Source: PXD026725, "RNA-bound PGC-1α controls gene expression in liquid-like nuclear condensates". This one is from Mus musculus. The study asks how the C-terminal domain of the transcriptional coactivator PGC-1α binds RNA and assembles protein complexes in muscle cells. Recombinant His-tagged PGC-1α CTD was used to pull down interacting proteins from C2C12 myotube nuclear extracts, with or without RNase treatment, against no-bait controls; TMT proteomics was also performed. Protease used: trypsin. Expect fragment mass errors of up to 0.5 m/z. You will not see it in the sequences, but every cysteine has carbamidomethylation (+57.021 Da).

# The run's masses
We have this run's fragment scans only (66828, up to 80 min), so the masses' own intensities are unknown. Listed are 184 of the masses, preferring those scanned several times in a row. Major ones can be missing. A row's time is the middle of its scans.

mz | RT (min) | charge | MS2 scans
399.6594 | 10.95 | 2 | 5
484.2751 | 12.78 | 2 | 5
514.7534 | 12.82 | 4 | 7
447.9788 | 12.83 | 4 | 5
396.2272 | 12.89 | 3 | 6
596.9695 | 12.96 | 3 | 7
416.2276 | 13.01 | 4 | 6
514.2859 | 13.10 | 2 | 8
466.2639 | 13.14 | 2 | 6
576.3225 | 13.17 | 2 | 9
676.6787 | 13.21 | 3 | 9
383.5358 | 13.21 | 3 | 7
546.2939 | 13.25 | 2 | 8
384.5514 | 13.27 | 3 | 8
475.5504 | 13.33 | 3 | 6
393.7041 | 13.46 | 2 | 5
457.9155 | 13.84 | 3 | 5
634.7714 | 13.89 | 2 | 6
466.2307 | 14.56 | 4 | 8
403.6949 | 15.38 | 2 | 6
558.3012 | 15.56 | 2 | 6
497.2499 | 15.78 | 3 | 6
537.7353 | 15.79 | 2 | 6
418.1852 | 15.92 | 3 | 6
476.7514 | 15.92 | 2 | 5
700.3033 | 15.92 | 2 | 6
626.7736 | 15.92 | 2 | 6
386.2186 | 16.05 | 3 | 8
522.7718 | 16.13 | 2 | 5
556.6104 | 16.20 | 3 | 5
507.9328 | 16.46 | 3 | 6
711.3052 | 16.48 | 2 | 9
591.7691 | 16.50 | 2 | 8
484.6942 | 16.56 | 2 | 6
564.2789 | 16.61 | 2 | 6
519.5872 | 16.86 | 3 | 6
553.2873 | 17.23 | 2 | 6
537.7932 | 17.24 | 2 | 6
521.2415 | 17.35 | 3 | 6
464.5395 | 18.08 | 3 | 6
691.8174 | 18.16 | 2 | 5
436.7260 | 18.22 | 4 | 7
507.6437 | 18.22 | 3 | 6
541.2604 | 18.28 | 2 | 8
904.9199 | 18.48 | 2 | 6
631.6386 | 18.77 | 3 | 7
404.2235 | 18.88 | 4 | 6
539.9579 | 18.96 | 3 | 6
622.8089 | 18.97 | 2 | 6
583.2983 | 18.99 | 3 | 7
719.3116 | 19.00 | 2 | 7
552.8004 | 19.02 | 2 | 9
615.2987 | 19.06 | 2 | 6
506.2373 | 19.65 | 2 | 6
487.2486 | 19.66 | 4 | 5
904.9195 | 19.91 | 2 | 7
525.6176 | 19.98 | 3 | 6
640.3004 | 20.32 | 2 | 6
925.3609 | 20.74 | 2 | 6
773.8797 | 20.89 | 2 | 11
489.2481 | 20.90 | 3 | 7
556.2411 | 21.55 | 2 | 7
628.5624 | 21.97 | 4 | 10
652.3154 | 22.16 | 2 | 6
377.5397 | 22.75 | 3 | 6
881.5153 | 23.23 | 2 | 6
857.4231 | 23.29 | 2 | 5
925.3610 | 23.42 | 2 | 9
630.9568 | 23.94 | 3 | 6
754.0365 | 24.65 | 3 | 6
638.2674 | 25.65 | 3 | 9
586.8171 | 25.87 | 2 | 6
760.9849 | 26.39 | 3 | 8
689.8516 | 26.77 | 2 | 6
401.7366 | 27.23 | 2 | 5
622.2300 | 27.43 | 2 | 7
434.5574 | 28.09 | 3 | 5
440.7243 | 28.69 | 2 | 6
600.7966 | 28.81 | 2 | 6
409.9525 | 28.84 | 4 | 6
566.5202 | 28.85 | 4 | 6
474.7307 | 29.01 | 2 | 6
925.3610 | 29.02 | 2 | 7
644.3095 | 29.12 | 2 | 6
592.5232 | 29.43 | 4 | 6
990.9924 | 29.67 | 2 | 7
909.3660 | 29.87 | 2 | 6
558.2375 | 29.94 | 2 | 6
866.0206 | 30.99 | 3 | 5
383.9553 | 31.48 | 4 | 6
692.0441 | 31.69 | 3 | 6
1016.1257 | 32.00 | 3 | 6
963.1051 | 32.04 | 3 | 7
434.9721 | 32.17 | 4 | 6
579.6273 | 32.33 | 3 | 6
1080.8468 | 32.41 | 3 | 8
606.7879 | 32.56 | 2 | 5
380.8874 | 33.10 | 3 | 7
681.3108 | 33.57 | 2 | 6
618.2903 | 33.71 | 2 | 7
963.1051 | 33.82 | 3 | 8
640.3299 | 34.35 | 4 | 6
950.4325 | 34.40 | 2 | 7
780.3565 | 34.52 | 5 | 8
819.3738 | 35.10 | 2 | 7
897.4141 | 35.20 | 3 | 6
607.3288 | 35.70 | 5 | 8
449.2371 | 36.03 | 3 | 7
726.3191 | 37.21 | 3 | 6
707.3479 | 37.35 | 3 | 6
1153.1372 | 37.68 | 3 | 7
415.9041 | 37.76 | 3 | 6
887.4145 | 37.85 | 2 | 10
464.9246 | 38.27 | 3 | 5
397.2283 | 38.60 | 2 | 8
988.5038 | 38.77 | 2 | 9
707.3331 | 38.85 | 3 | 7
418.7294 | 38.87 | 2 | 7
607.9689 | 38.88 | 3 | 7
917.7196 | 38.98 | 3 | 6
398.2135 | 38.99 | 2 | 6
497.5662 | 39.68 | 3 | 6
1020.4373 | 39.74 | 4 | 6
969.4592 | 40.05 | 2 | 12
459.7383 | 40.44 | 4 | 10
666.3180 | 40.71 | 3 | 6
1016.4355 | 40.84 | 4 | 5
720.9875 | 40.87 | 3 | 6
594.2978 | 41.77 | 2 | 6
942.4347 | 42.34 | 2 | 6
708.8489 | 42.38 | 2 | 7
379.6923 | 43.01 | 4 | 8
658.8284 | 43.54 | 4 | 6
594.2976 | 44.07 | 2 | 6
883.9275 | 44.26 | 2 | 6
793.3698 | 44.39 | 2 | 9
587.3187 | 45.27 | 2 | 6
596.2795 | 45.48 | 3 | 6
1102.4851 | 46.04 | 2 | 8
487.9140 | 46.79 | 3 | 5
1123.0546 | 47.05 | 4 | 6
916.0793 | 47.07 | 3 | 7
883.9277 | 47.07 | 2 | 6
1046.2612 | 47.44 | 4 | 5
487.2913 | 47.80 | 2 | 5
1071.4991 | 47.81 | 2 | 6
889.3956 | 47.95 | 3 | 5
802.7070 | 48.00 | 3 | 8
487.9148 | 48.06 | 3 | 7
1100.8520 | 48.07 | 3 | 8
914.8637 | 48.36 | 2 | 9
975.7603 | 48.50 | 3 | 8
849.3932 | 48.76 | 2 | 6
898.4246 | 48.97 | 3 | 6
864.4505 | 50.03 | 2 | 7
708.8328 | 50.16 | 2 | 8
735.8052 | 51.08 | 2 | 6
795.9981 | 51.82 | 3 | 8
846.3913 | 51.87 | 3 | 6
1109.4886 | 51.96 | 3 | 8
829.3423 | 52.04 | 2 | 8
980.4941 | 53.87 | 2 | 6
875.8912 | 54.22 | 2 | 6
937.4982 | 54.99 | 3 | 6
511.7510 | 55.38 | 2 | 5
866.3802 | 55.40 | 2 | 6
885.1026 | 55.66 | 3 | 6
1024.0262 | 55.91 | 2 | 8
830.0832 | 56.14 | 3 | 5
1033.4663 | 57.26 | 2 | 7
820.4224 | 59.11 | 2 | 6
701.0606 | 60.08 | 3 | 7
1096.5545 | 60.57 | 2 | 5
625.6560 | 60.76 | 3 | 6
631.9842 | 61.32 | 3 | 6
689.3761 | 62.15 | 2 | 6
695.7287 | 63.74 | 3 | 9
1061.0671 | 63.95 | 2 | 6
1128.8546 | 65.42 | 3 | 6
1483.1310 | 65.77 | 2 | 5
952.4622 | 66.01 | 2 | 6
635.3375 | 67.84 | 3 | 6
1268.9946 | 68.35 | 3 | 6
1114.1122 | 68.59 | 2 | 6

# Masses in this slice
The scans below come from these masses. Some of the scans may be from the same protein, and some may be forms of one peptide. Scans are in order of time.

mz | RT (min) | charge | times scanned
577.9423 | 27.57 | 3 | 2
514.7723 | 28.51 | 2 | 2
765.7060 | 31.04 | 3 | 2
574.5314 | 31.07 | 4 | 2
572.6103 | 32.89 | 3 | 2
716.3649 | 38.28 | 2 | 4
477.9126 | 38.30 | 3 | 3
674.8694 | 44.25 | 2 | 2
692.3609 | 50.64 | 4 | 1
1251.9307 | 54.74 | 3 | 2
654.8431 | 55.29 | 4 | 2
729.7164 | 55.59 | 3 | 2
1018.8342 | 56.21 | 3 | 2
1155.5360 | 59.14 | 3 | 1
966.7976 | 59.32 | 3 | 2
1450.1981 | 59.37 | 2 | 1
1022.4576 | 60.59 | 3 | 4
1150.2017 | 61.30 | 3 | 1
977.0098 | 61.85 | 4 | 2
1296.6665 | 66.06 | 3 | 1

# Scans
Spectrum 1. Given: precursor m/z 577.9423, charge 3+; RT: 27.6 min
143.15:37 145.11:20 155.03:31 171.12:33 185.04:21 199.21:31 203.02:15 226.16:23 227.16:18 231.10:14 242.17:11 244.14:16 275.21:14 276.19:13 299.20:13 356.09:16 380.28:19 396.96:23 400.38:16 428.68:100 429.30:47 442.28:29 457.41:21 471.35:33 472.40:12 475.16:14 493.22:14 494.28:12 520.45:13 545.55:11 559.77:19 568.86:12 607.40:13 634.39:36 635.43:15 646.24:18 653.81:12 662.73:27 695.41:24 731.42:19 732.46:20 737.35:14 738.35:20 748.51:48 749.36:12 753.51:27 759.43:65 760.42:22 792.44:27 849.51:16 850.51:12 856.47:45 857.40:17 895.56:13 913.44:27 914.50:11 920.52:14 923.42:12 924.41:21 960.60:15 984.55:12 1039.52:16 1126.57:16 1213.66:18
What it could be:
* ATAM[Oxidation]QSSGSFNYARPK (confidence 99%)
Protein: Palladin (Palld, Q9ET54)
Peak annotations:
| m/z | ion |
|---|---|
| 400.38 | y3 |
| 471.35 | y4 |
| 634.39 | y5 |
| 748.51 | y6 |
| 895.56 | y7 |
| 1039.52 | y9 |
| 520.45 | y9^2 |
| 1126.57 | y10 |
| 1213.66 | y11 |
| 607.40 | y11^2 |
| 984.55 | b10 |
| 731.42 | y6-NH3 |
| 155.03 | b2-H2O |
| 145.11 | a2 |
| 226.16 | b3-H2O or y2-H2O |
| 244.14 | y2 or b3 |
| 472.40 | y4+i |
| 635.43 | y5+i |
| 749.36 | y6+i |

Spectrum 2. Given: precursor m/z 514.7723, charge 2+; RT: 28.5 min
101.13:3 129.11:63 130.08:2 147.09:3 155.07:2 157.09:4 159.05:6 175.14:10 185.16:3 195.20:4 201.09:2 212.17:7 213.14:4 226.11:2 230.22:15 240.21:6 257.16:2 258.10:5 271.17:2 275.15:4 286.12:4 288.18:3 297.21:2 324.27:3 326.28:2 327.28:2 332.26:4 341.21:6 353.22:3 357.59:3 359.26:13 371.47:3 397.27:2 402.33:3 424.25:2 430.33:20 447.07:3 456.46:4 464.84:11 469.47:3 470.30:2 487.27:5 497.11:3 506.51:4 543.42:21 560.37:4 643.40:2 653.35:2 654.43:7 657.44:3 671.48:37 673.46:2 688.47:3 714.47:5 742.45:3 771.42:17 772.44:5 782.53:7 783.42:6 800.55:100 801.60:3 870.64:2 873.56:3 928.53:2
What it could be:
* ASVGGPLDGQK (confidence 99%)
Protein: Palladin (Palld, Q9ET54)
Peak annotations:
| m/z | ion |
|---|---|
| 147.09 | y1 |
| 275.15 | y2 |
| 332.26 | y3 |
| 560.37 | y5 |
| 657.44 | y6 |
| 714.47 | y7 |
| 771.42 | y8 |
| 159.05 | b2 |
| 129.11 | y1-H2O |
| 257.16 | y2-H2O |
| 430.33 | y4-NH3 |
| 543.42 | y5-NH3 |
| 240.21 | b3-H2O |
| 297.21 | b4-H2O |
| 230.22 | a3 |
| 772.44 | y8+i |

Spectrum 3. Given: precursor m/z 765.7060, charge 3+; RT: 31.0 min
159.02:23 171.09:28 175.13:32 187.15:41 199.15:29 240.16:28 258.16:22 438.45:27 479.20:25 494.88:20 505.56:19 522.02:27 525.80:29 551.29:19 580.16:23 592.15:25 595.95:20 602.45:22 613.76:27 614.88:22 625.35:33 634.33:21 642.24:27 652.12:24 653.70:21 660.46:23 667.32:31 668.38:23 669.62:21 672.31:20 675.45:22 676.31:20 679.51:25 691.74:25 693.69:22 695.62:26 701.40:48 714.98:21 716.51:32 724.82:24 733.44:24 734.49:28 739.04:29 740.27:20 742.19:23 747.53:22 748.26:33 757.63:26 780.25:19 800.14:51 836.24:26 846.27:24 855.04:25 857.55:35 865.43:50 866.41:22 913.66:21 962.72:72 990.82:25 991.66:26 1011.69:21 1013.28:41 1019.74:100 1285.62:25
What it could be:
* ASVGGPLDGQKEYKVSSCEQR (confidence 99%)
Protein: Palladin (Palld, Q9ET54)
Peak annotations:
| m/z | ion |
|---|---|
| 175.13 | y1 |
| 592.15 | y4 |
| 865.43 | y7 |
| 1285.62 | y10 |
| 800.14 | y13^2 |
| 857.55 | y14^2 |
| 962.72 | y16^2 |
| 642.24 | y16^3 |
| 1019.74 | y18^2 |
| 742.19 | y20^3 |
| 159.02 | b2 |
| 258.16 | b3 |
| 652.12 | b13^2 |
| 240.16 | b3-H2O |
| 679.51 | y5 or b8-H2O |
| 866.41 | y7+i |

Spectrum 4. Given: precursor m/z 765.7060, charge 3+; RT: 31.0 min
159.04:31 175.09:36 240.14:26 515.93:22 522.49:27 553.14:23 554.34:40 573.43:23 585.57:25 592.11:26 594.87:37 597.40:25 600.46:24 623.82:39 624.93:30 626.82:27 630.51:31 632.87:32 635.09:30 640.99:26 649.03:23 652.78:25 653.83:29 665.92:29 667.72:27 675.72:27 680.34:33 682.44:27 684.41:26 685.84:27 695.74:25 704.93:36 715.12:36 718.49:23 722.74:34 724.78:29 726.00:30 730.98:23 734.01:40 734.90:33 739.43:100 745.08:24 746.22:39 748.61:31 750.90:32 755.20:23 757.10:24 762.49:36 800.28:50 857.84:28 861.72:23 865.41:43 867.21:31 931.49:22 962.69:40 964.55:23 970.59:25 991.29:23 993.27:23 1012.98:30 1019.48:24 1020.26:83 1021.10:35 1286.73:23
Same precursor as scan 3 and at about the same time. Recurring here: that scan's b2, y1, y4, y7, y14^2, y16^2 and y18^2.
What it could be:
* ASVGGPLDGQKEYKVSSCEQR (confidence 99%)
Protein: Palladin (Palld, Q9ET54)
Peak annotations:
| m/z | ion |
|---|---|
| 175.09 | y1 |
| 592.11 | y4 |
| 865.41 | y7 |
| 993.27 | y8 |
| 857.84 | y14^2 |
| 962.69 | y16^2 |
| 991.29 | y17^2 |
| 1019.48 | y18^2 |
| 680.34 | y18^3 |
| 159.04 | b2 |
| 240.14 | b3-H2O |

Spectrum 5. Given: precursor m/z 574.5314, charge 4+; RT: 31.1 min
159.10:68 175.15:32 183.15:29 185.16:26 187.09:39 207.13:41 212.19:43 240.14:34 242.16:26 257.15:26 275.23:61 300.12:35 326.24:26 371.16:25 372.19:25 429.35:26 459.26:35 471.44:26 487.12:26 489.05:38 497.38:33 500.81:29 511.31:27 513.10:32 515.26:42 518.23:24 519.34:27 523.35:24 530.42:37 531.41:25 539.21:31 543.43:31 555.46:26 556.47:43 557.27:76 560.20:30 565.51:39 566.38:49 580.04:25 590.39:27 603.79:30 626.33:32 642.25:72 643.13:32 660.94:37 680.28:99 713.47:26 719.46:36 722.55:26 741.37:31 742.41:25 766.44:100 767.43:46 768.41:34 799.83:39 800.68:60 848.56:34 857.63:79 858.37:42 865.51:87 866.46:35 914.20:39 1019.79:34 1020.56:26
The same neutral mass as scan 3, at another charge and at about the same time. Recurring here: that scan's b2, y1, y7, y14^2, y16^3 and y18^2.
What it could be:
* ASVGGPLDGQKEYKVSSCEQR (confidence 99%)
Protein: Palladin (Palld, Q9ET54)
Peak annotations:
| m/z | ion |
|---|---|
| 175.15 | y1 |
| 766.44 | y6 |
| 865.51 | y7 |
| 429.35 | y10^3 |
| 857.63 | y14^2 |
| 914.20 | y15^2 |
| 642.25 | y16^3 |
| 1019.79 | y18^2 |
| 680.28 | y18^3 |
| 713.47 | y19^3 |
| 159.10 | b2 |
| 767.43 | y6+i |
| 866.46 | y7+i |

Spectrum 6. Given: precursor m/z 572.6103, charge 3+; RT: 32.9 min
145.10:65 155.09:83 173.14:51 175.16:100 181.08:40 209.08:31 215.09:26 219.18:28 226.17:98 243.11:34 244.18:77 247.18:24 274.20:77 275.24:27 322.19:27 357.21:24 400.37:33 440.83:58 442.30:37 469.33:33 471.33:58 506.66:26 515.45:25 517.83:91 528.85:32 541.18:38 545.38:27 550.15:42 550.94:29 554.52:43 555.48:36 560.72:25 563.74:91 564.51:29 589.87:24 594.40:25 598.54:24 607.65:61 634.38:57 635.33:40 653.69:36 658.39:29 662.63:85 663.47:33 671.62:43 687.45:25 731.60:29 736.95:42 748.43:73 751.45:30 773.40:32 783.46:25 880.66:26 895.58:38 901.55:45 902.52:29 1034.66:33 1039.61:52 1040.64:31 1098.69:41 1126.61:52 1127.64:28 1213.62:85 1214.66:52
Relative to scan 1, this peptide measures about 16.00 Da lighter. Shared peaks include scan 1's y4, y5, y6, y7, y9, y10, y11 and y11^2.
What it could be:
* ATAMQSSGSFNYARPK (confidence 99%)
Protein: Palladin (Palld, Q9ET54)
Peak annotations:
| m/z | ion |
|---|---|
| 400.37 | y3 |
| 471.33 | y4 |
| 634.38 | y5 |
| 748.43 | y6 |
| 895.58 | y7 |
| 1039.61 | y9 |
| 1126.61 | y10 |
| 563.74 | y10^2 |
| 1213.62 | y11 |
| 607.65 | y11^2 |
| 671.62 | y12^2 |
| 515.45 | y14^3 |
| 173.14 | b2 |
| 598.54 | y11-H2O^2 |
| 155.09 | b2-H2O |
| 357.21 | b4-H2O |
| 145.10 | a2 |
| 226.17 | y2-H2O or b3-H2O |
| 244.18 | y2 or b3 |
| 736.95 | y13^2 or b14^2 |
| 1040.64 | y9+i |
| 1127.64 | y10+i |
| 1214.66 | y11+i |

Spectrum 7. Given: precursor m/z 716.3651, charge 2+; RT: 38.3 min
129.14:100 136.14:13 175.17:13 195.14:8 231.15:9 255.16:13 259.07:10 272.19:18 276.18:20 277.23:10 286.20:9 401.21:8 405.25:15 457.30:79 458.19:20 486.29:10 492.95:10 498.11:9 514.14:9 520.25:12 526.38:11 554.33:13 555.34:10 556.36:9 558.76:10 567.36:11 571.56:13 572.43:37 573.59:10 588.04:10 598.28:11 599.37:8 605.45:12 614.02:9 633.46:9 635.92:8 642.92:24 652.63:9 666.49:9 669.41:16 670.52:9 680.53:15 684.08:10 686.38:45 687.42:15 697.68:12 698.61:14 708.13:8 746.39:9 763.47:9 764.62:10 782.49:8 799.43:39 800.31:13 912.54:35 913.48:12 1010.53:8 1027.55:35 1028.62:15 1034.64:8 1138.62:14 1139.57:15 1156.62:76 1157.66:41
What it could be:
* FKEDLLNN[Deamidated]GQPR (confidence 75%)
* FKEDLLNNGQ[Deamidated]PR (confidence 20%)
Too few site-determining ions to place the modification firmly.
Protein: Palladin (Palld, Q9ET54)
Peak annotations (best match):
| m/z | ion |
|---|---|
| 175.17 | y1 |
| 272.19 | y2 |
| 457.30 | y4 |
| 572.43 | y5 |
| 686.38 | y6 |
| 799.43 | y7 |
| 912.54 | y8 |
| 1027.55 | y9 |
| 1156.62 | y10 |
| 642.92 | y11^2 |
| 276.18 | b2 |
| 405.25 | b3 |
| 520.25 | b4 |
| 633.46 | b5 |
| 746.39 | b6 |
| 255.16 | y2-NH3 |
| 554.33 | y5-H2O |
| 1010.53 | y9-NH3 |
| 1138.62 | y10-H2O |
| 1139.57 | y10-NH3 |
| 605.45 | a5 |
| 458.19 | y4+i |
| 573.59 | y5+i |
| 687.42 | y6+i |
| 800.31 | y7+i |
| 913.48 | y8+i |
| 1028.62 | y9+i |
| 1157.66 | y10+i |

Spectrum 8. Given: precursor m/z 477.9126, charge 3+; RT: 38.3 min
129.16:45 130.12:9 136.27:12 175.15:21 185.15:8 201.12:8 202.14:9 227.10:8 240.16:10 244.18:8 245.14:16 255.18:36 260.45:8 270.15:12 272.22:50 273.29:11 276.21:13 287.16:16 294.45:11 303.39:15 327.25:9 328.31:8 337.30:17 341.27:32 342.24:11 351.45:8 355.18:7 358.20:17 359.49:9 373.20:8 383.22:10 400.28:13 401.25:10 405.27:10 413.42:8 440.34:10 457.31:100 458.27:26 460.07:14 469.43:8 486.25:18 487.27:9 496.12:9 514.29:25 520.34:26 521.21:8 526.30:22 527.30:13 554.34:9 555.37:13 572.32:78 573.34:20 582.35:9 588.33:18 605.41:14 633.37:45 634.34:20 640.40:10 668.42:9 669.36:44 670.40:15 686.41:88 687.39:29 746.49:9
What it could be:
* FKEDLLNN[Deamidated]GQPR (confidence 90%)
* FKEDLLNNGQ[Deamidated]PR (confidence 10%)
Too few site-determining ions to place the modification firmly.
Protein: Palladin (Palld, Q9ET54)
Peak annotations (best match):
| m/z | ion |
|---|---|
| 175.15 | y1 |
| 272.22 | y2 |
| 400.28 | y3 |
| 457.31 | y4 |
| 572.32 | y5 |
| 686.41 | y6 |
| 514.29 | y9^2 |
| 276.21 | b2 |
| 405.27 | b3 |
| 520.34 | b4 |
| 633.37 | b5 |
| 746.49 | b6 |
| 255.18 | y2-NH3 |
| 383.22 | y3-NH3 |
| 554.34 | y5-H2O |
| 605.41 | a5 |
| 458.27 | y4+i |
| 521.21 | b4+i |
| 573.34 | y5+i |
| 634.34 | b5+i |
| 687.39 | y6+i |

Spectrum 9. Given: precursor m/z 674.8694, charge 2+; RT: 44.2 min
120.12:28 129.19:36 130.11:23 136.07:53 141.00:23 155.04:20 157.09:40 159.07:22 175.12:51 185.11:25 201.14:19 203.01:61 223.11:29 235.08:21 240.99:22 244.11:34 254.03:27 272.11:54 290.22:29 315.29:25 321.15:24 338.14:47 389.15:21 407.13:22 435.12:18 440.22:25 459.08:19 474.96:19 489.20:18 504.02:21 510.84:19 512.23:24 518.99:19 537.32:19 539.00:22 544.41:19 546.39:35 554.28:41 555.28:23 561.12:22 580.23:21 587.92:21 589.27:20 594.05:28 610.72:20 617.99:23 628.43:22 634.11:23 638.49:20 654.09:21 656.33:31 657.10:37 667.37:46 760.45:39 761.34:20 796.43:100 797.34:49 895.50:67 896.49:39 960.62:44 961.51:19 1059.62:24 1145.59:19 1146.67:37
What it could be:
* TTSVSLTIGSSAPK (confidence 99%)
Protein: Palladin (Palld, Q9ET54)
Peak annotations:
| m/z | ion |
|---|---|
| 244.11 | y2 |
| 315.29 | y3 |
| 489.20 | y5 |
| 546.39 | y6 |
| 760.45 | y8 |
| 960.62 | y10 |
| 1059.62 | y11 |
| 1146.67 | y12 |
| 203.01 | b2 |
| 290.22 | b3 |
| 389.15 | b4 |
| 589.27 | b6 |
| 129.19 | y1-H2O |
| 185.11 | b2-H2O |
| 272.11 | b3-H2O |
| 175.12 | a2 |
| 761.34 | y8+i |
| 961.51 | y10+i |

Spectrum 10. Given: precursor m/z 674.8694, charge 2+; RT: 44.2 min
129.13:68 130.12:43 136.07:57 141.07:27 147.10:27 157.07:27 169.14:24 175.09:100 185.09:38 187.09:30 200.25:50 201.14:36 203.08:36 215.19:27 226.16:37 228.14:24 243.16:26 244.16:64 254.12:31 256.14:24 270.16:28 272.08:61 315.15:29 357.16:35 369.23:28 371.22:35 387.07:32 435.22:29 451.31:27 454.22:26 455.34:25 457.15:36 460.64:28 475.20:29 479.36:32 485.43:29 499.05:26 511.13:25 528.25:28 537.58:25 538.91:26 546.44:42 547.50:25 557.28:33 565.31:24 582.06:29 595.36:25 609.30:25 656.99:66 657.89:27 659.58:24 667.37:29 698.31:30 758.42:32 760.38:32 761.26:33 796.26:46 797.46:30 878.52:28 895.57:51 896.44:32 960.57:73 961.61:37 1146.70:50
The same precursor as scan 9 and at about the same time. The peaks in common include scan 9's b2, y2, y3, y6, y8, y10 and y12.
What it could be:
* TTSVSLTIGSSAPK (confidence 99%)
Protein: Palladin (Palld, Q9ET54)
Peak annotations:
| m/z | ion |
|---|---|
| 147.10 | y1 |
| 244.16 | y2 |
| 315.15 | y3 |
| 546.44 | y6 |
| 760.38 | y8 |
| 960.57 | y10 |
| 1146.70 | y12 |
| 203.08 | b2 |
| 129.13 | y1-H2O |
| 226.16 | y2-H2O |
| 528.25 | y6-H2O |
| 185.09 | b2-H2O |
| 272.08 | b3-H2O |
| 371.22 | b4-H2O |
| 175.09 | a2 |
| 961.61 | y10+i |

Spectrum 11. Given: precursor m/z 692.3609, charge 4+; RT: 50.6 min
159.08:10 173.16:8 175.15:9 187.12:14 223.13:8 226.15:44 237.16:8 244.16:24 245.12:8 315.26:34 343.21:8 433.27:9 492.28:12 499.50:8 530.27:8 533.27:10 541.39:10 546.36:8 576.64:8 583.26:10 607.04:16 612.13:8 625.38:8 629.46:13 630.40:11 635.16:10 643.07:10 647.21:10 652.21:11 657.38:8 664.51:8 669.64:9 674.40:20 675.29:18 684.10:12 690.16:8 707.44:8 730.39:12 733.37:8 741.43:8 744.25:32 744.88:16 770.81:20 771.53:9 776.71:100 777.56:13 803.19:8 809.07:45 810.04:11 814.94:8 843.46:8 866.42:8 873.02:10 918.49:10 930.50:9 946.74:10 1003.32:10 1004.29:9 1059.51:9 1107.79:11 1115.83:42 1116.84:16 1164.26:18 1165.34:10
What it could be:
* VSGVPPPQIFWKKENESLTHSTER (confidence 99%)
Protein: Palladin (Palld, Q9ET54)
Peak annotations:
| m/z | ion |
|---|---|
| 175.15 | y1 |
| 492.28 | y4 |
| 629.46 | y5 |
| 730.39 | y6 |
| 843.46 | y7 |
| 930.50 | y8 |
| 1059.51 | y9 |
| 530.27 | y9^2 |
| 873.02 | y14^2 |
| 946.74 | y15^2 |
| 1003.32 | y16^2 |
| 1115.83 | y18^2 |
| 744.25 | y18^3 |
| 1164.26 | y19^2 |
| 776.71 | y19^3 |
| 809.07 | y20^3 |
| 187.12 | b2 |
| 244.16 | b3 |
| 343.21 | b4 |
| 226.15 | b3-H2O |
| 315.26 | y5^2 or a4 |
| 159.08 | imm. W |

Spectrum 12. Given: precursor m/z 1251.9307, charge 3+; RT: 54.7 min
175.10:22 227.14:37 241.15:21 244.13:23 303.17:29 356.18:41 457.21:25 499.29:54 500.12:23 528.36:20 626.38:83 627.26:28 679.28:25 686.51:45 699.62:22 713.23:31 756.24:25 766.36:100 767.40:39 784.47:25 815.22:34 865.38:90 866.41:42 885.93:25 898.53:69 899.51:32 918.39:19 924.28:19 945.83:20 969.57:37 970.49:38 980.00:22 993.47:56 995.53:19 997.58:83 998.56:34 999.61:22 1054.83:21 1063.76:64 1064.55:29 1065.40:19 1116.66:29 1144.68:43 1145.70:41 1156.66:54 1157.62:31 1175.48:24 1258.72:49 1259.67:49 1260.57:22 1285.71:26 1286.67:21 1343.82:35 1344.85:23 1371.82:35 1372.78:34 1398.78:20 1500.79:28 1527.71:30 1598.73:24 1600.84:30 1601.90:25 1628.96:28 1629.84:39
What it could be:
* RLLGADSANVFNIQEPEETAANQEYKVSSCEQR (confidence 99%)
Protein: a variant or close relative of Palladin (Palld, Q9ET54)
Peak annotations:
| m/z | ion |
|---|---|
| 175.10 | y1 |
| 303.17 | y2 |
| 679.28 | y5 |
| 766.36 | y6 |
| 865.38 | y7 |
| 993.47 | y8 |
| 1156.66 | y9 |
| 1285.71 | y10 |
| 1527.71 | y12 |
| 1598.73 | y13 |
| 885.93 | y15^2 |
| 1063.76 | y18^2 |
| 626.38 | b6 |
| 784.47 | b8 |
| 898.53 | b9 |
| 997.58 | b10 |
| 499.29 | b10^2 |
| 1144.68 | b11 |
| 1258.72 | b12 |
| 1371.82 | b13 |
| 686.51 | b13^2 |
| 1628.96 | b15 |
| 815.22 | b15^2 |
| 1116.66 | a11 |
| 1600.84 | a15 |
| 627.26 | b6+i |
| 767.40 | y6+i |
| 866.41 | y7+i |
| 899.51 | b9+i |
| 998.56 | b10+i |
| 1157.62 | y9+i |
| 1286.67 | y10+i |
| 1372.78 | b13+i |

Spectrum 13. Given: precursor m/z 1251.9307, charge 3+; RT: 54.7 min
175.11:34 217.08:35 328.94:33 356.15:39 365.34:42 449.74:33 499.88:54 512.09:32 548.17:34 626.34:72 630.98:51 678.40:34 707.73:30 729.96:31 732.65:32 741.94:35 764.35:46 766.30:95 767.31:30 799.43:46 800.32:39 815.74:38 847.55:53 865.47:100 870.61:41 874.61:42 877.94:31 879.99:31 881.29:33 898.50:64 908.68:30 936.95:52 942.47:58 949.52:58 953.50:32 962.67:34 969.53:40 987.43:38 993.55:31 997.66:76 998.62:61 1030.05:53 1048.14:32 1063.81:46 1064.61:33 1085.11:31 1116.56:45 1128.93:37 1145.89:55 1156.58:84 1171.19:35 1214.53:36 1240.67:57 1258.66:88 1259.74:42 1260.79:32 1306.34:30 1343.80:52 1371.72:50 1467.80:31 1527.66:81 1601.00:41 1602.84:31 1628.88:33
The same precursor as scan 12 and at about the same time. Recurring here: that scan's b15, y1, y6, y7, y8, y9, y12 and y18^2.
What it could be:
* RLLGADSANVFNIQEPEETAANQEYKVSSCEQR (confidence 90%)
Protein: a variant or close relative of Palladin (Palld, Q9ET54)
Peak annotations:
| m/z | ion |
|---|---|
| 175.11 | y1 |
| 766.30 | y6 |
| 865.47 | y7 |
| 993.55 | y8 |
| 1156.58 | y9 |
| 707.73 | y11^2 |
| 1527.66 | y12 |
| 1063.81 | y18^2 |
| 626.34 | b6 |
| 898.50 | b9 |
| 449.74 | b9^2 |
| 997.66 | b10 |
| 1258.66 | b12 |
| 1371.72 | b13 |
| 1628.88 | b15 |
| 1171.19 | b22^2 |
| 1240.67 | b12-H2O |
| 767.31 | y6+i |
| 998.62 | b10+i |
| 1259.74 | b12+i |

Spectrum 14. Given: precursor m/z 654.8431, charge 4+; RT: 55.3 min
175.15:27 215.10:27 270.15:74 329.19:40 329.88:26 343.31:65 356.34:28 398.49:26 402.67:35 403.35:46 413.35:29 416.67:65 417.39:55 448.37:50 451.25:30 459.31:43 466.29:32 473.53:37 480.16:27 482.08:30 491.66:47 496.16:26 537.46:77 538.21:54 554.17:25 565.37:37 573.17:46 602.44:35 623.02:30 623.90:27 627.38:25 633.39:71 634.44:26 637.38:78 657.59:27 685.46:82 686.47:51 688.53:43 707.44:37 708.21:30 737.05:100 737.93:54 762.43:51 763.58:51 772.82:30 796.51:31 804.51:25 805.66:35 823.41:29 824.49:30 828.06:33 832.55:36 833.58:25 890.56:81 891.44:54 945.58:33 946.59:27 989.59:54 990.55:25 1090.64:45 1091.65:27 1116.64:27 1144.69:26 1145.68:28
What it could be:
* FFRPHFLQAPGDLTVQEGKLCR (confidence 99%)
Protein: Palladin (Palld, Q9ET54)
Peak annotations:
| m/z | ion |
|---|---|
| 175.15 | y1 |
| 448.37 | y3 |
| 633.39 | y5 |
| 762.43 | y6 |
| 890.56 | y7 |
| 989.59 | y8 |
| 1090.64 | y9 |
| 688.53 | y12^2 |
| 459.31 | y12^3 |
| 737.05 | y13^2 |
| 491.66 | y13^3 |
| 772.82 | y14^2 |
| 451.25 | b3 |
| 685.46 | b5 |
| 343.31 | b5^2 |
| 832.55 | b6 |
| 945.58 | b7 |
| 473.53 | b7^2 |
| 537.46 | b8^2 |
| 1144.69 | b9 |
| 707.44 | b12^2 |
| 804.51 | a6 |
| 1116.64 | a9 |
| 634.44 | y5+i |
| 833.58 | b6+i |
| 891.44 | y7+i |
| 990.55 | y8+i |
| 1091.65 | y9+i |

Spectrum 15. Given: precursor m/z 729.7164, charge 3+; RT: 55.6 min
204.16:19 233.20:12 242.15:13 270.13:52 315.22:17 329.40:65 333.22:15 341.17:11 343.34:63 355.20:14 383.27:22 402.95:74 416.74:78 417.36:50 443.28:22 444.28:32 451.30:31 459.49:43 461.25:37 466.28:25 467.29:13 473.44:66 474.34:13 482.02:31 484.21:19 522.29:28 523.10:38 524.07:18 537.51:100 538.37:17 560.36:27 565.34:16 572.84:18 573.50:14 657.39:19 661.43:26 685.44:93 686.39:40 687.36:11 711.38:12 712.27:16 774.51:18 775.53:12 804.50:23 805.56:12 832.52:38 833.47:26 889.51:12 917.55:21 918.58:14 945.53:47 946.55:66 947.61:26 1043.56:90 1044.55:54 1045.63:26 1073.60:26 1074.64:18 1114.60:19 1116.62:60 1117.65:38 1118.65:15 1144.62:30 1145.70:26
Against scan 14, the neutral mass is about 429.22 Da lighter. The peaks in common include scan 14's b3, b5, b5^2, b6, b7, b7^2, b8^2 and b9. Moved by the same mass: scan 14's y5 to 204.16 (y2 here), y6 to 333.22 (y3 here), y7 to 461.25 (y4 here), y8 to 560.36 (y5 here), y9 to 661.43 (y6 here).
What it could be:
* FFRPHFLQAPGDLTVQEGK (confidence 99%)
Protein: Palladin (Palld, Q9ET54)
Peak annotations:
| m/z | ion |
|---|---|
| 204.16 | y2 |
| 333.22 | y3 |
| 461.25 | y4 |
| 560.36 | y5 |
| 661.43 | y6 |
| 774.51 | y7 |
| 889.51 | y8 |
| 946.55 | y9 |
| 1043.56 | y10 |
| 522.29 | y10^2 |
| 1114.60 | y11 |
| 451.30 | b3 |
| 685.44 | b5 |
| 343.34 | b5^2 |
| 832.52 | b6 |
| 416.74 | b6^2 |
| 945.53 | b7 |
| 473.44 | b7^2 |
| 1073.60 | b8 |
| 537.51 | b8^2 |
| 1144.62 | b9 |
| 572.84 | b9^2 |
| 315.22 | y3-H2O |
| 443.28 | y4-H2O |
| 444.28 | y4-NH3 |
| 657.39 | a5 |
| 804.50 | a6 |
| 917.55 | a7 |
| 686.39 | b5+i |
| 833.47 | b6+i |
| 947.61 | y9+i |
| 1044.55 | y10+i |
| 1074.64 | b8+i |
| 1145.70 | b9+i |

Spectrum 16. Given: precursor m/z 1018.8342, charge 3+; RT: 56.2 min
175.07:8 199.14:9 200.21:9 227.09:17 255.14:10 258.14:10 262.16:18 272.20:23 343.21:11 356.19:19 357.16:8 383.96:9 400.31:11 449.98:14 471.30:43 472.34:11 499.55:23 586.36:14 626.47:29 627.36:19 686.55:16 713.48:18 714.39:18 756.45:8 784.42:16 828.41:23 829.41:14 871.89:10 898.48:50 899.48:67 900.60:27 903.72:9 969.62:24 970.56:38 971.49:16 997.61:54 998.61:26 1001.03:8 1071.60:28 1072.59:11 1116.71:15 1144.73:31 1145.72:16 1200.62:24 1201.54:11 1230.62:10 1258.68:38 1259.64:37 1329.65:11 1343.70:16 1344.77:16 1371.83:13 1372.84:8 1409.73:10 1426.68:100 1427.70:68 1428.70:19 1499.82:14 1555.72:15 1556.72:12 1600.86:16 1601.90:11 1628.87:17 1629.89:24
What it could be:
* RLLGADSANVFNIQEPEETAANQDAGAPR (confidence 99%)
Protein: Palladin (Palld, Q9ET54)
Peak annotations:
| m/z | ion |
|---|---|
| 175.07 | y1 |
| 272.20 | y2 |
| 343.21 | y3 |
| 400.31 | y4 |
| 471.30 | y5 |
| 586.36 | y6 |
| 828.41 | y8 |
| 899.48 | y9 |
| 970.56 | y10 |
| 1071.60 | y11 |
| 1200.62 | y12 |
| 1329.65 | y13 |
| 1426.68 | y14 |
| 1555.72 | y15 |
| 626.47 | b6 |
| 713.48 | b7 |
| 784.42 | b8 |
| 898.48 | b9 |
| 449.98 | b9^2 |
| 997.61 | b10 |
| 499.55 | b10^2 |
| 1144.73 | b11 |
| 1258.68 | b12 |
| 1371.83 | b13 |
| 686.55 | b13^2 |
| 1499.82 | b14 |
| 1628.87 | b15 |
| 255.14 | y2-NH3 |
| 756.45 | a8 |
| 969.62 | a10 |
| 1116.71 | a11 |
| 472.34 | y5+i |
| 829.41 | y8+i |
| 900.60 | y9+i |
| 971.49 | y10+i |
| 998.61 | b10+i |
| 1072.59 | y11+i |
| 1145.72 | b11+i |
| 1201.54 | y12+i |
| 1259.64 | b12+i |
| 1372.84 | b13+i |
| 1427.70 | y14+i |
| 1556.72 | y15+i |

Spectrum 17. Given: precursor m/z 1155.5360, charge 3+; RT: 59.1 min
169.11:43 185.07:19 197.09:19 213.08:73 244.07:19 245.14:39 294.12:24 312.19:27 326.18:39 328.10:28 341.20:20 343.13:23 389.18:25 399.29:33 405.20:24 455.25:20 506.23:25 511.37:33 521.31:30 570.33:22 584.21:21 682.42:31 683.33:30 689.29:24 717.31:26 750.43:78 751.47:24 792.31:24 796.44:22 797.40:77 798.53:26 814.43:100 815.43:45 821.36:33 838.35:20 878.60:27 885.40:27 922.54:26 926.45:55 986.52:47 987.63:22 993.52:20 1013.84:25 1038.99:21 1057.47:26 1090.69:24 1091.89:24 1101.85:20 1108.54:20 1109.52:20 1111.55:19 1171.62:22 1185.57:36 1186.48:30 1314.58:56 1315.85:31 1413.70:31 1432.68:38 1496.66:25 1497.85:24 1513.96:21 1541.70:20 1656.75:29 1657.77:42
What it could be:
* LERSPVDESGDEVQDPDVPVENATAPFFEM[Oxidation]K via the M+1 peak (confidence 99%)
Protein: Palladin (Palld, Q9ET54)
Peak annotations:
| m/z | ion |
|---|---|
| 294.12 | y2 |
| 570.33 | y4 |
| 717.31 | y5 |
| 814.43 | y6 |
| 885.40 | y7 |
| 986.52 | y8 |
| 1057.47 | y9 |
| 1171.62 | y10 |
| 1496.66 | y13 |
| 399.29 | b3 |
| 682.42 | b6 |
| 797.40 | b7 |
| 926.45 | b8 |
| 1185.57 | b11 |
| 1314.58 | b12 |
| 1413.70 | b13 |
| 1541.70 | b14 |
| 1656.75 | b15 |
| 405.20 | y3-H2O |
| 796.44 | y6-H2O |
| 798.53 | b7+i |
| 815.43 | y6+i |
| 987.63 | y8+i |
| 1186.48 | b11+i |
| 1497.85 | y13+i |

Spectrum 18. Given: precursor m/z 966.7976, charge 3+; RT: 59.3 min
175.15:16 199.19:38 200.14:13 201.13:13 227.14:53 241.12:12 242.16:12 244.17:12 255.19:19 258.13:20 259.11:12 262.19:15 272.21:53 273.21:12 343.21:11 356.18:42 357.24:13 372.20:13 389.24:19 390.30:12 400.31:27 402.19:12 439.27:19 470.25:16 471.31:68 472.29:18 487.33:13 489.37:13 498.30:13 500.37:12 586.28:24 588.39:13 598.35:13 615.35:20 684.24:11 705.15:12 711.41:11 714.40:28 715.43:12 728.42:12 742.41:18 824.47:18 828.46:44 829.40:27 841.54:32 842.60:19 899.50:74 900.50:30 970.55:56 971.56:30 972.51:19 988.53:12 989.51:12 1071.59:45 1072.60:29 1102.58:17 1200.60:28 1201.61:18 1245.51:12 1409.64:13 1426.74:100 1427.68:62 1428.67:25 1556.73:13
Relative to scan 16, the neutral mass is about 156.11 Da lighter. Recurring here: that scan's y5, y6, y8, y9, y10, y11, y12 and y14. Shifted by that mass: that scan's b6 to 470.25 (b5 here), b9 to 742.41 (b8 here), b10 to 841.54 (b9 here), b11 to 988.53 (b10 here), b12 to 1102.58 (b11 here).
What it could be:
* LLGADSANVFNIQEPEETAANQDAGAPR (confidence 99%)
Protein: Palladin (Palld, Q9ET54)
Peak annotations:
| m/z | ion |
|---|---|
| 175.15 | y1 |
| 272.21 | y2 |
| 343.21 | y3 |
| 400.31 | y4 |
| 471.31 | y5 |
| 586.28 | y6 |
| 714.40 | y7 |
| 828.46 | y8 |
| 899.50 | y9 |
| 970.55 | y10 |
| 1071.59 | y11 |
| 1200.60 | y12 |
| 1426.74 | y14 |
| 227.14 | b2 |
| 470.25 | b5 |
| 742.41 | b8 |
| 841.54 | b9 |
| 988.53 | b10 |
| 1102.58 | b11 |
| 255.19 | y2-NH3 |
| 824.47 | b9-NH3 |
| 199.19 | a2 |
| 472.29 | y5+i |
| 715.43 | y7+i |
| 829.40 | y8+i |
| 900.50 | y9+i |
| 1072.60 | y11+i |
| 1201.61 | y12+i |
| 1427.68 | y14+i |

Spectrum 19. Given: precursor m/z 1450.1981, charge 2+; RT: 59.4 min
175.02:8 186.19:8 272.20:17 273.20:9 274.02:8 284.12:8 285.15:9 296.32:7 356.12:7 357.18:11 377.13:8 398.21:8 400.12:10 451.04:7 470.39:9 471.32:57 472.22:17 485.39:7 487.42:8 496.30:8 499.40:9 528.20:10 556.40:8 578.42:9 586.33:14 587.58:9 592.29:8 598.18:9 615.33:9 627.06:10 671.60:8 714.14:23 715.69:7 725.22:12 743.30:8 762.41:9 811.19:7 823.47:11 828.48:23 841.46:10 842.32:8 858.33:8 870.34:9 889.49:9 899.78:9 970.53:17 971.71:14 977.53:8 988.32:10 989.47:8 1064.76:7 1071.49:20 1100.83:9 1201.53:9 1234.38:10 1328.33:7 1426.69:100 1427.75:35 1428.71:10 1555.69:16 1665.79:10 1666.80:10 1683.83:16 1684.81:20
What it could be:
* LLGADSANVFNIQEPEETAANQDAGAPR via the M+1 peak (confidence 98%)
Protein: Palladin (Palld, Q9ET54)
Peak annotations:
| m/z | ion |
|---|---|
| 175.02 | y1 |
| 272.20 | y2 |
| 400.12 | y4 |
| 471.32 | y5 |
| 586.33 | y6 |
| 828.48 | y8 |
| 1071.49 | y11 |
| 1426.69 | y14 |
| 714.14 | y14^2 |
| 1555.69 | y15 |
| 1683.83 | y16 |
| 284.12 | b3 |
| 470.39 | b5 |
| 841.46 | b9 |
| 1665.79 | y16-H2O |
| 823.47 | b9-H2O |
| 970.53 | y10 or b10-H2O |
| 472.22 | y5+i |
| 1427.75 | y14+i |
| 1684.81 | y16+i |

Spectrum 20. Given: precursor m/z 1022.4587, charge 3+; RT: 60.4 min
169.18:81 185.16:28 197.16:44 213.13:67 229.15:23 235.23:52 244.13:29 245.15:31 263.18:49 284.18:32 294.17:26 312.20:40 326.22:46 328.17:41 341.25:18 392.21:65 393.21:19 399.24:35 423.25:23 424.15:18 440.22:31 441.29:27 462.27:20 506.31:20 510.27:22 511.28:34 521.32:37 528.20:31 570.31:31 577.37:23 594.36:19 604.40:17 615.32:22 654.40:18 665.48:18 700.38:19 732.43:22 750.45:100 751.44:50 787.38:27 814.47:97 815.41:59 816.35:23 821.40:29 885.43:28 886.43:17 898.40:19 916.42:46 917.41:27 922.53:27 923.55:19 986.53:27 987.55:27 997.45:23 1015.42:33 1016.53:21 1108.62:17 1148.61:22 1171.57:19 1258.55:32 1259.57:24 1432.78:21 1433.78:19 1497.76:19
What it could be:
* SPVDESGDEVQDPDVPVENATAPFFEM[Oxidation]K (confidence 99%)
Protein: Palladin (Palld, Q9ET54)
Peak annotations:
| m/z | ion |
|---|---|
| 294.17 | y2 |
| 423.25 | y3 |
| 570.31 | y4 |
| 814.47 | y6 |
| 885.43 | y7 |
| 986.53 | y8 |
| 1171.57 | y10 |
| 185.16 | b2 |
| 284.18 | b3 |
| 399.24 | b4 |
| 528.20 | b5 |
| 615.32 | b6 |
| 787.38 | b8 |
| 916.42 | b9 |
| 1015.42 | b10 |
| 1258.55 | b12 |
| 510.27 | b5-H2O |
| 654.40 | b7-H2O |
| 898.40 | b9-H2O |
| 997.45 | b10-H2O |
| 700.38 | y5-NH3 or y12^2 |
| 815.41 | y6+i |
| 886.43 | y7+i |
| 917.41 | b9+i |
| 1016.53 | b10+i |
| 1259.57 | b12+i |

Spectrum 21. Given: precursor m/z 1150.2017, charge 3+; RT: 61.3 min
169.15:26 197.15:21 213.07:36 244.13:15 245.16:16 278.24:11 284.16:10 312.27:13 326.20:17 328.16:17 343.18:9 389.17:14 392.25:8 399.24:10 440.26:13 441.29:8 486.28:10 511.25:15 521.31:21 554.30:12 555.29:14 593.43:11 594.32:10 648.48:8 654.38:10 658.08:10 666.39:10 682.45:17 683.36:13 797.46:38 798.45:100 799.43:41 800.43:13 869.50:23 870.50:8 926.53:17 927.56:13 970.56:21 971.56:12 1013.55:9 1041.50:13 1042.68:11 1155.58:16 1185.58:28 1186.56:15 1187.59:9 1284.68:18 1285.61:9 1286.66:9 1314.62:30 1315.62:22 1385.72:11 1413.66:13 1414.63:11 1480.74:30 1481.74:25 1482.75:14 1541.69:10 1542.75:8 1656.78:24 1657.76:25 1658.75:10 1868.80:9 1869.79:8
What it could be:
* LERSPVDESGDEVQDPDVPVENATAPFFEMK via the M+1 peak (confidence 99%)
Protein: Palladin (Palld, Q9ET54)
Peak annotations:
| m/z | ion |
|---|---|
| 278.24 | y2 |
| 554.30 | y4 |
| 798.45 | y6 |
| 869.50 | y7 |
| 970.56 | y8 |
| 1041.50 | y9 |
| 521.31 | y9^2 |
| 1155.58 | y10 |
| 1284.68 | y11 |
| 1480.74 | y13 |
| 399.24 | b3 |
| 486.28 | b4 |
| 682.45 | b6 |
| 797.46 | b7 |
| 926.53 | b8 |
| 1013.55 | b9 |
| 1185.58 | b11 |
| 593.43 | b11^2 |
| 1314.62 | b12 |
| 658.08 | b12^2 |
| 1413.66 | b13 |
| 1541.69 | b14 |
| 1656.78 | b15 |
| 1868.80 | b17 |
| 389.17 | y3-H2O |
| 1385.72 | a13 |
| 799.43 | y6+i |
| 870.50 | y7+i |
| 971.56 | y8+i |
| 1042.68 | y9+i |
| 1186.56 | b11+i |
| 1285.61 | y11+i |
| 1315.62 | b12+i |
| 1414.63 | b13+i |
| 1542.75 | b14+i |
| 1657.76 | b15+i |
| 1869.79 | b17+i |

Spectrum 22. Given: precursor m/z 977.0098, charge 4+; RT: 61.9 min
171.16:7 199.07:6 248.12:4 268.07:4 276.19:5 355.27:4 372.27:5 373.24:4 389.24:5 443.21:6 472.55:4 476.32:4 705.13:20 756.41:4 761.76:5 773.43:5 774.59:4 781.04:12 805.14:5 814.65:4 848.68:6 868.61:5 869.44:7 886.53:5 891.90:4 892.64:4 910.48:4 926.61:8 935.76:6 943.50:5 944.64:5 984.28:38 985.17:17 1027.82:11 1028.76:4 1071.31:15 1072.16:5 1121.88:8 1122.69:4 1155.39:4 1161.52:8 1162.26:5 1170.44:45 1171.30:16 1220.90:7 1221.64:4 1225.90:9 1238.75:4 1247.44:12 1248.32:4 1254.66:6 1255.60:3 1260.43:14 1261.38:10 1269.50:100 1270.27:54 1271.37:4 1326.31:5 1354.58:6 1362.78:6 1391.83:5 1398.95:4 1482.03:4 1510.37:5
What it could be:
* QFIAAQNLGPASGLPTPTSSPSSSSLPSPLSPTPRPFGR (confidence 99%)
Protein: Palladin (Palld, Q9ET54)
Peak annotations:
| m/z | ion |
|---|---|
| 476.32 | y4 |
| 705.13 | y13^2 |
| 805.14 | y15^2 |
| 848.68 | y16^2 |
| 984.28 | y19^2 |
| 1027.82 | y20^2 |
| 1071.31 | y21^2 |
| 1121.88 | y22^2 |
| 1170.44 | y23^2 |
| 1220.90 | y24^2 |
| 1269.50 | y25^2 |
| 1482.03 | y30^2 |
| 1510.37 | y31^2 |
| 276.19 | b2 |
| 389.24 | b3 |
| 773.43 | b7 |
| 886.53 | b8 |
| 943.50 | b9 |
| 910.48 | y8-NH3 |
| 1391.83 | y13-NH3 |
| 1260.43 | y25-H2O^2 |
| 372.27 | b3-NH3 |
| 443.21 | b4-NH3 |
| 756.41 | b7-NH3 |
| 869.44 | b8-NH3 |
| 248.12 | a2 |

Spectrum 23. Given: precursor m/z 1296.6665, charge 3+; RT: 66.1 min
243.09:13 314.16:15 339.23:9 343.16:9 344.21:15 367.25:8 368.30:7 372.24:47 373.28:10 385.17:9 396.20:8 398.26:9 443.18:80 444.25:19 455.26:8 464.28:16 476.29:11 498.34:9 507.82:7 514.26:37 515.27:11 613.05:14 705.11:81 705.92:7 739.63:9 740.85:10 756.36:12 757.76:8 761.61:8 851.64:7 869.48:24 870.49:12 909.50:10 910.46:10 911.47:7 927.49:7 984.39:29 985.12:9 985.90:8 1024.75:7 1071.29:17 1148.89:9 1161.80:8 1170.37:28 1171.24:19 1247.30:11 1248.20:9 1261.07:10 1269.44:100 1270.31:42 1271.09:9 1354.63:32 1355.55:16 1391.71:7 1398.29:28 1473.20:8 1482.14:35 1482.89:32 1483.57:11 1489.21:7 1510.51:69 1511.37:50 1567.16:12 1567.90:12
Relative to scan 22, the neutral mass is about 17.03 Da lighter. Shared peaks include scan 22's y4, y13^2, y19^2, y21^2, y23^2, y25^2, y30^2 and y31^2. Shifted by that mass: scan 22's b3 to 372.24, b7 to 756.36, b8 to 869.48.
What it could be:
* [Gln->pyro-Glu]-QFIAAQNLGPASGLPTPTSSPSSSSLPSPLSPTPRPFGR (confidence 90%)
Protein: Palladin (Palld, Q9ET54)
Peak annotations:
| m/z | ion |
|---|---|
| 476.29 | y4 |
| 927.49 | y8 |
| 507.82 | y9^2 |
| 613.05 | y11^2 |
| 705.11 | y13^2 |
| 761.61 | y14^2 |
| 984.39 | y19^2 |
| 1071.29 | y21^2 |
| 1170.37 | y23^2 |
| 1269.44 | y25^2 |
| 1354.63 | y27^2 |
| 1482.14 | y30^2 |
| 1510.51 | y31^2 |
| 1567.16 | y32^2 |
| 372.24 | b3 |
| 443.18 | b4 |
| 514.26 | b5 |
| 756.36 | b7 |
| 869.48 | b8 |
| 1391.71 | y13-NH3 |
| 851.64 | b8-H2O |
| 344.21 | a3 |
| 373.28 | b3+i |
| 444.25 | b4+i |
| 515.27 | b5+i |
| 870.49 | b8+i |

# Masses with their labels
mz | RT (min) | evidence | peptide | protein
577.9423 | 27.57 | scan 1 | ATAM[Oxidation]QSSGSFNYARPK | Palld
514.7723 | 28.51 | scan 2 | ASVGGPLDGQK | Palld
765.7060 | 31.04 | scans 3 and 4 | ASVGGPLDGQKEYKVSSCEQR | Palld
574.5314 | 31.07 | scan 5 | ASVGGPLDGQKEYKVSSCEQR | Palld
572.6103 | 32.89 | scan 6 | ATAMQSSGSFNYARPK | Palld
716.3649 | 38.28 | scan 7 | FKEDLLNN[Deamidated]GQPR (site uncertain) | Palld
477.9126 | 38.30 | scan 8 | FKEDLLNN[Deamidated]GQPR (site uncertain) | Palld
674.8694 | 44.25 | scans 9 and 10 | TTSVSLTIGSSAPK | Palld
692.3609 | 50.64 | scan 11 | VSGVPPPQIFWKKENESLTHSTER | Palld
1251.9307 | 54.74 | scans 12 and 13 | RLLGADSANVFNIQEPEETAANQEYKVSSCEQR | a variant or close relative of Palld
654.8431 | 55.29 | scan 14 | FFRPHFLQAPGDLTVQEGKLCR | Palld
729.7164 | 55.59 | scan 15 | FFRPHFLQAPGDLTVQEGK | Palld
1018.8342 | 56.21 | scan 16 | RLLGADSANVFNIQEPEETAANQDAGAPR | Palld
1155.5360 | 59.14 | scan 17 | LERSPVDESGDEVQDPDVPVENATAPFFEM[Oxidation]K via the M+1 peak | Palld
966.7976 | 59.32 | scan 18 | LLGADSANVFNIQEPEETAANQDAGAPR | Palld
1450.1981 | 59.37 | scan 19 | LLGADSANVFNIQEPEETAANQDAGAPR via the M+1 peak | Palld
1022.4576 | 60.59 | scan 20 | SPVDESGDEVQDPDVPVENATAPFFEM[Oxidation]K | Palld
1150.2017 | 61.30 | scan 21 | LERSPVDESGDEVQDPDVPVENATAPFFEMK via the M+1 peak | Palld
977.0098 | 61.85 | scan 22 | QFIAAQNLGPASGLPTPTSSPSSSSLPSPLSPTPRPFGR | Palld
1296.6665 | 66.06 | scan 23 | [Gln->pyro-Glu]-QFIAAQNLGPASGLPTPTSSPSSSSLPSPLSPTPRPFGR | Palld

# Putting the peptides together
- Scans 1, 2, 3, 4, 5, 6, 7, 8, 9, 10, 11, 12, 13, 14, 15, 16, 17, 18, 19, 20, 21, 22 and 23: 14 peptides of Palladin (Palld, Q9ET54) or of its close relatives.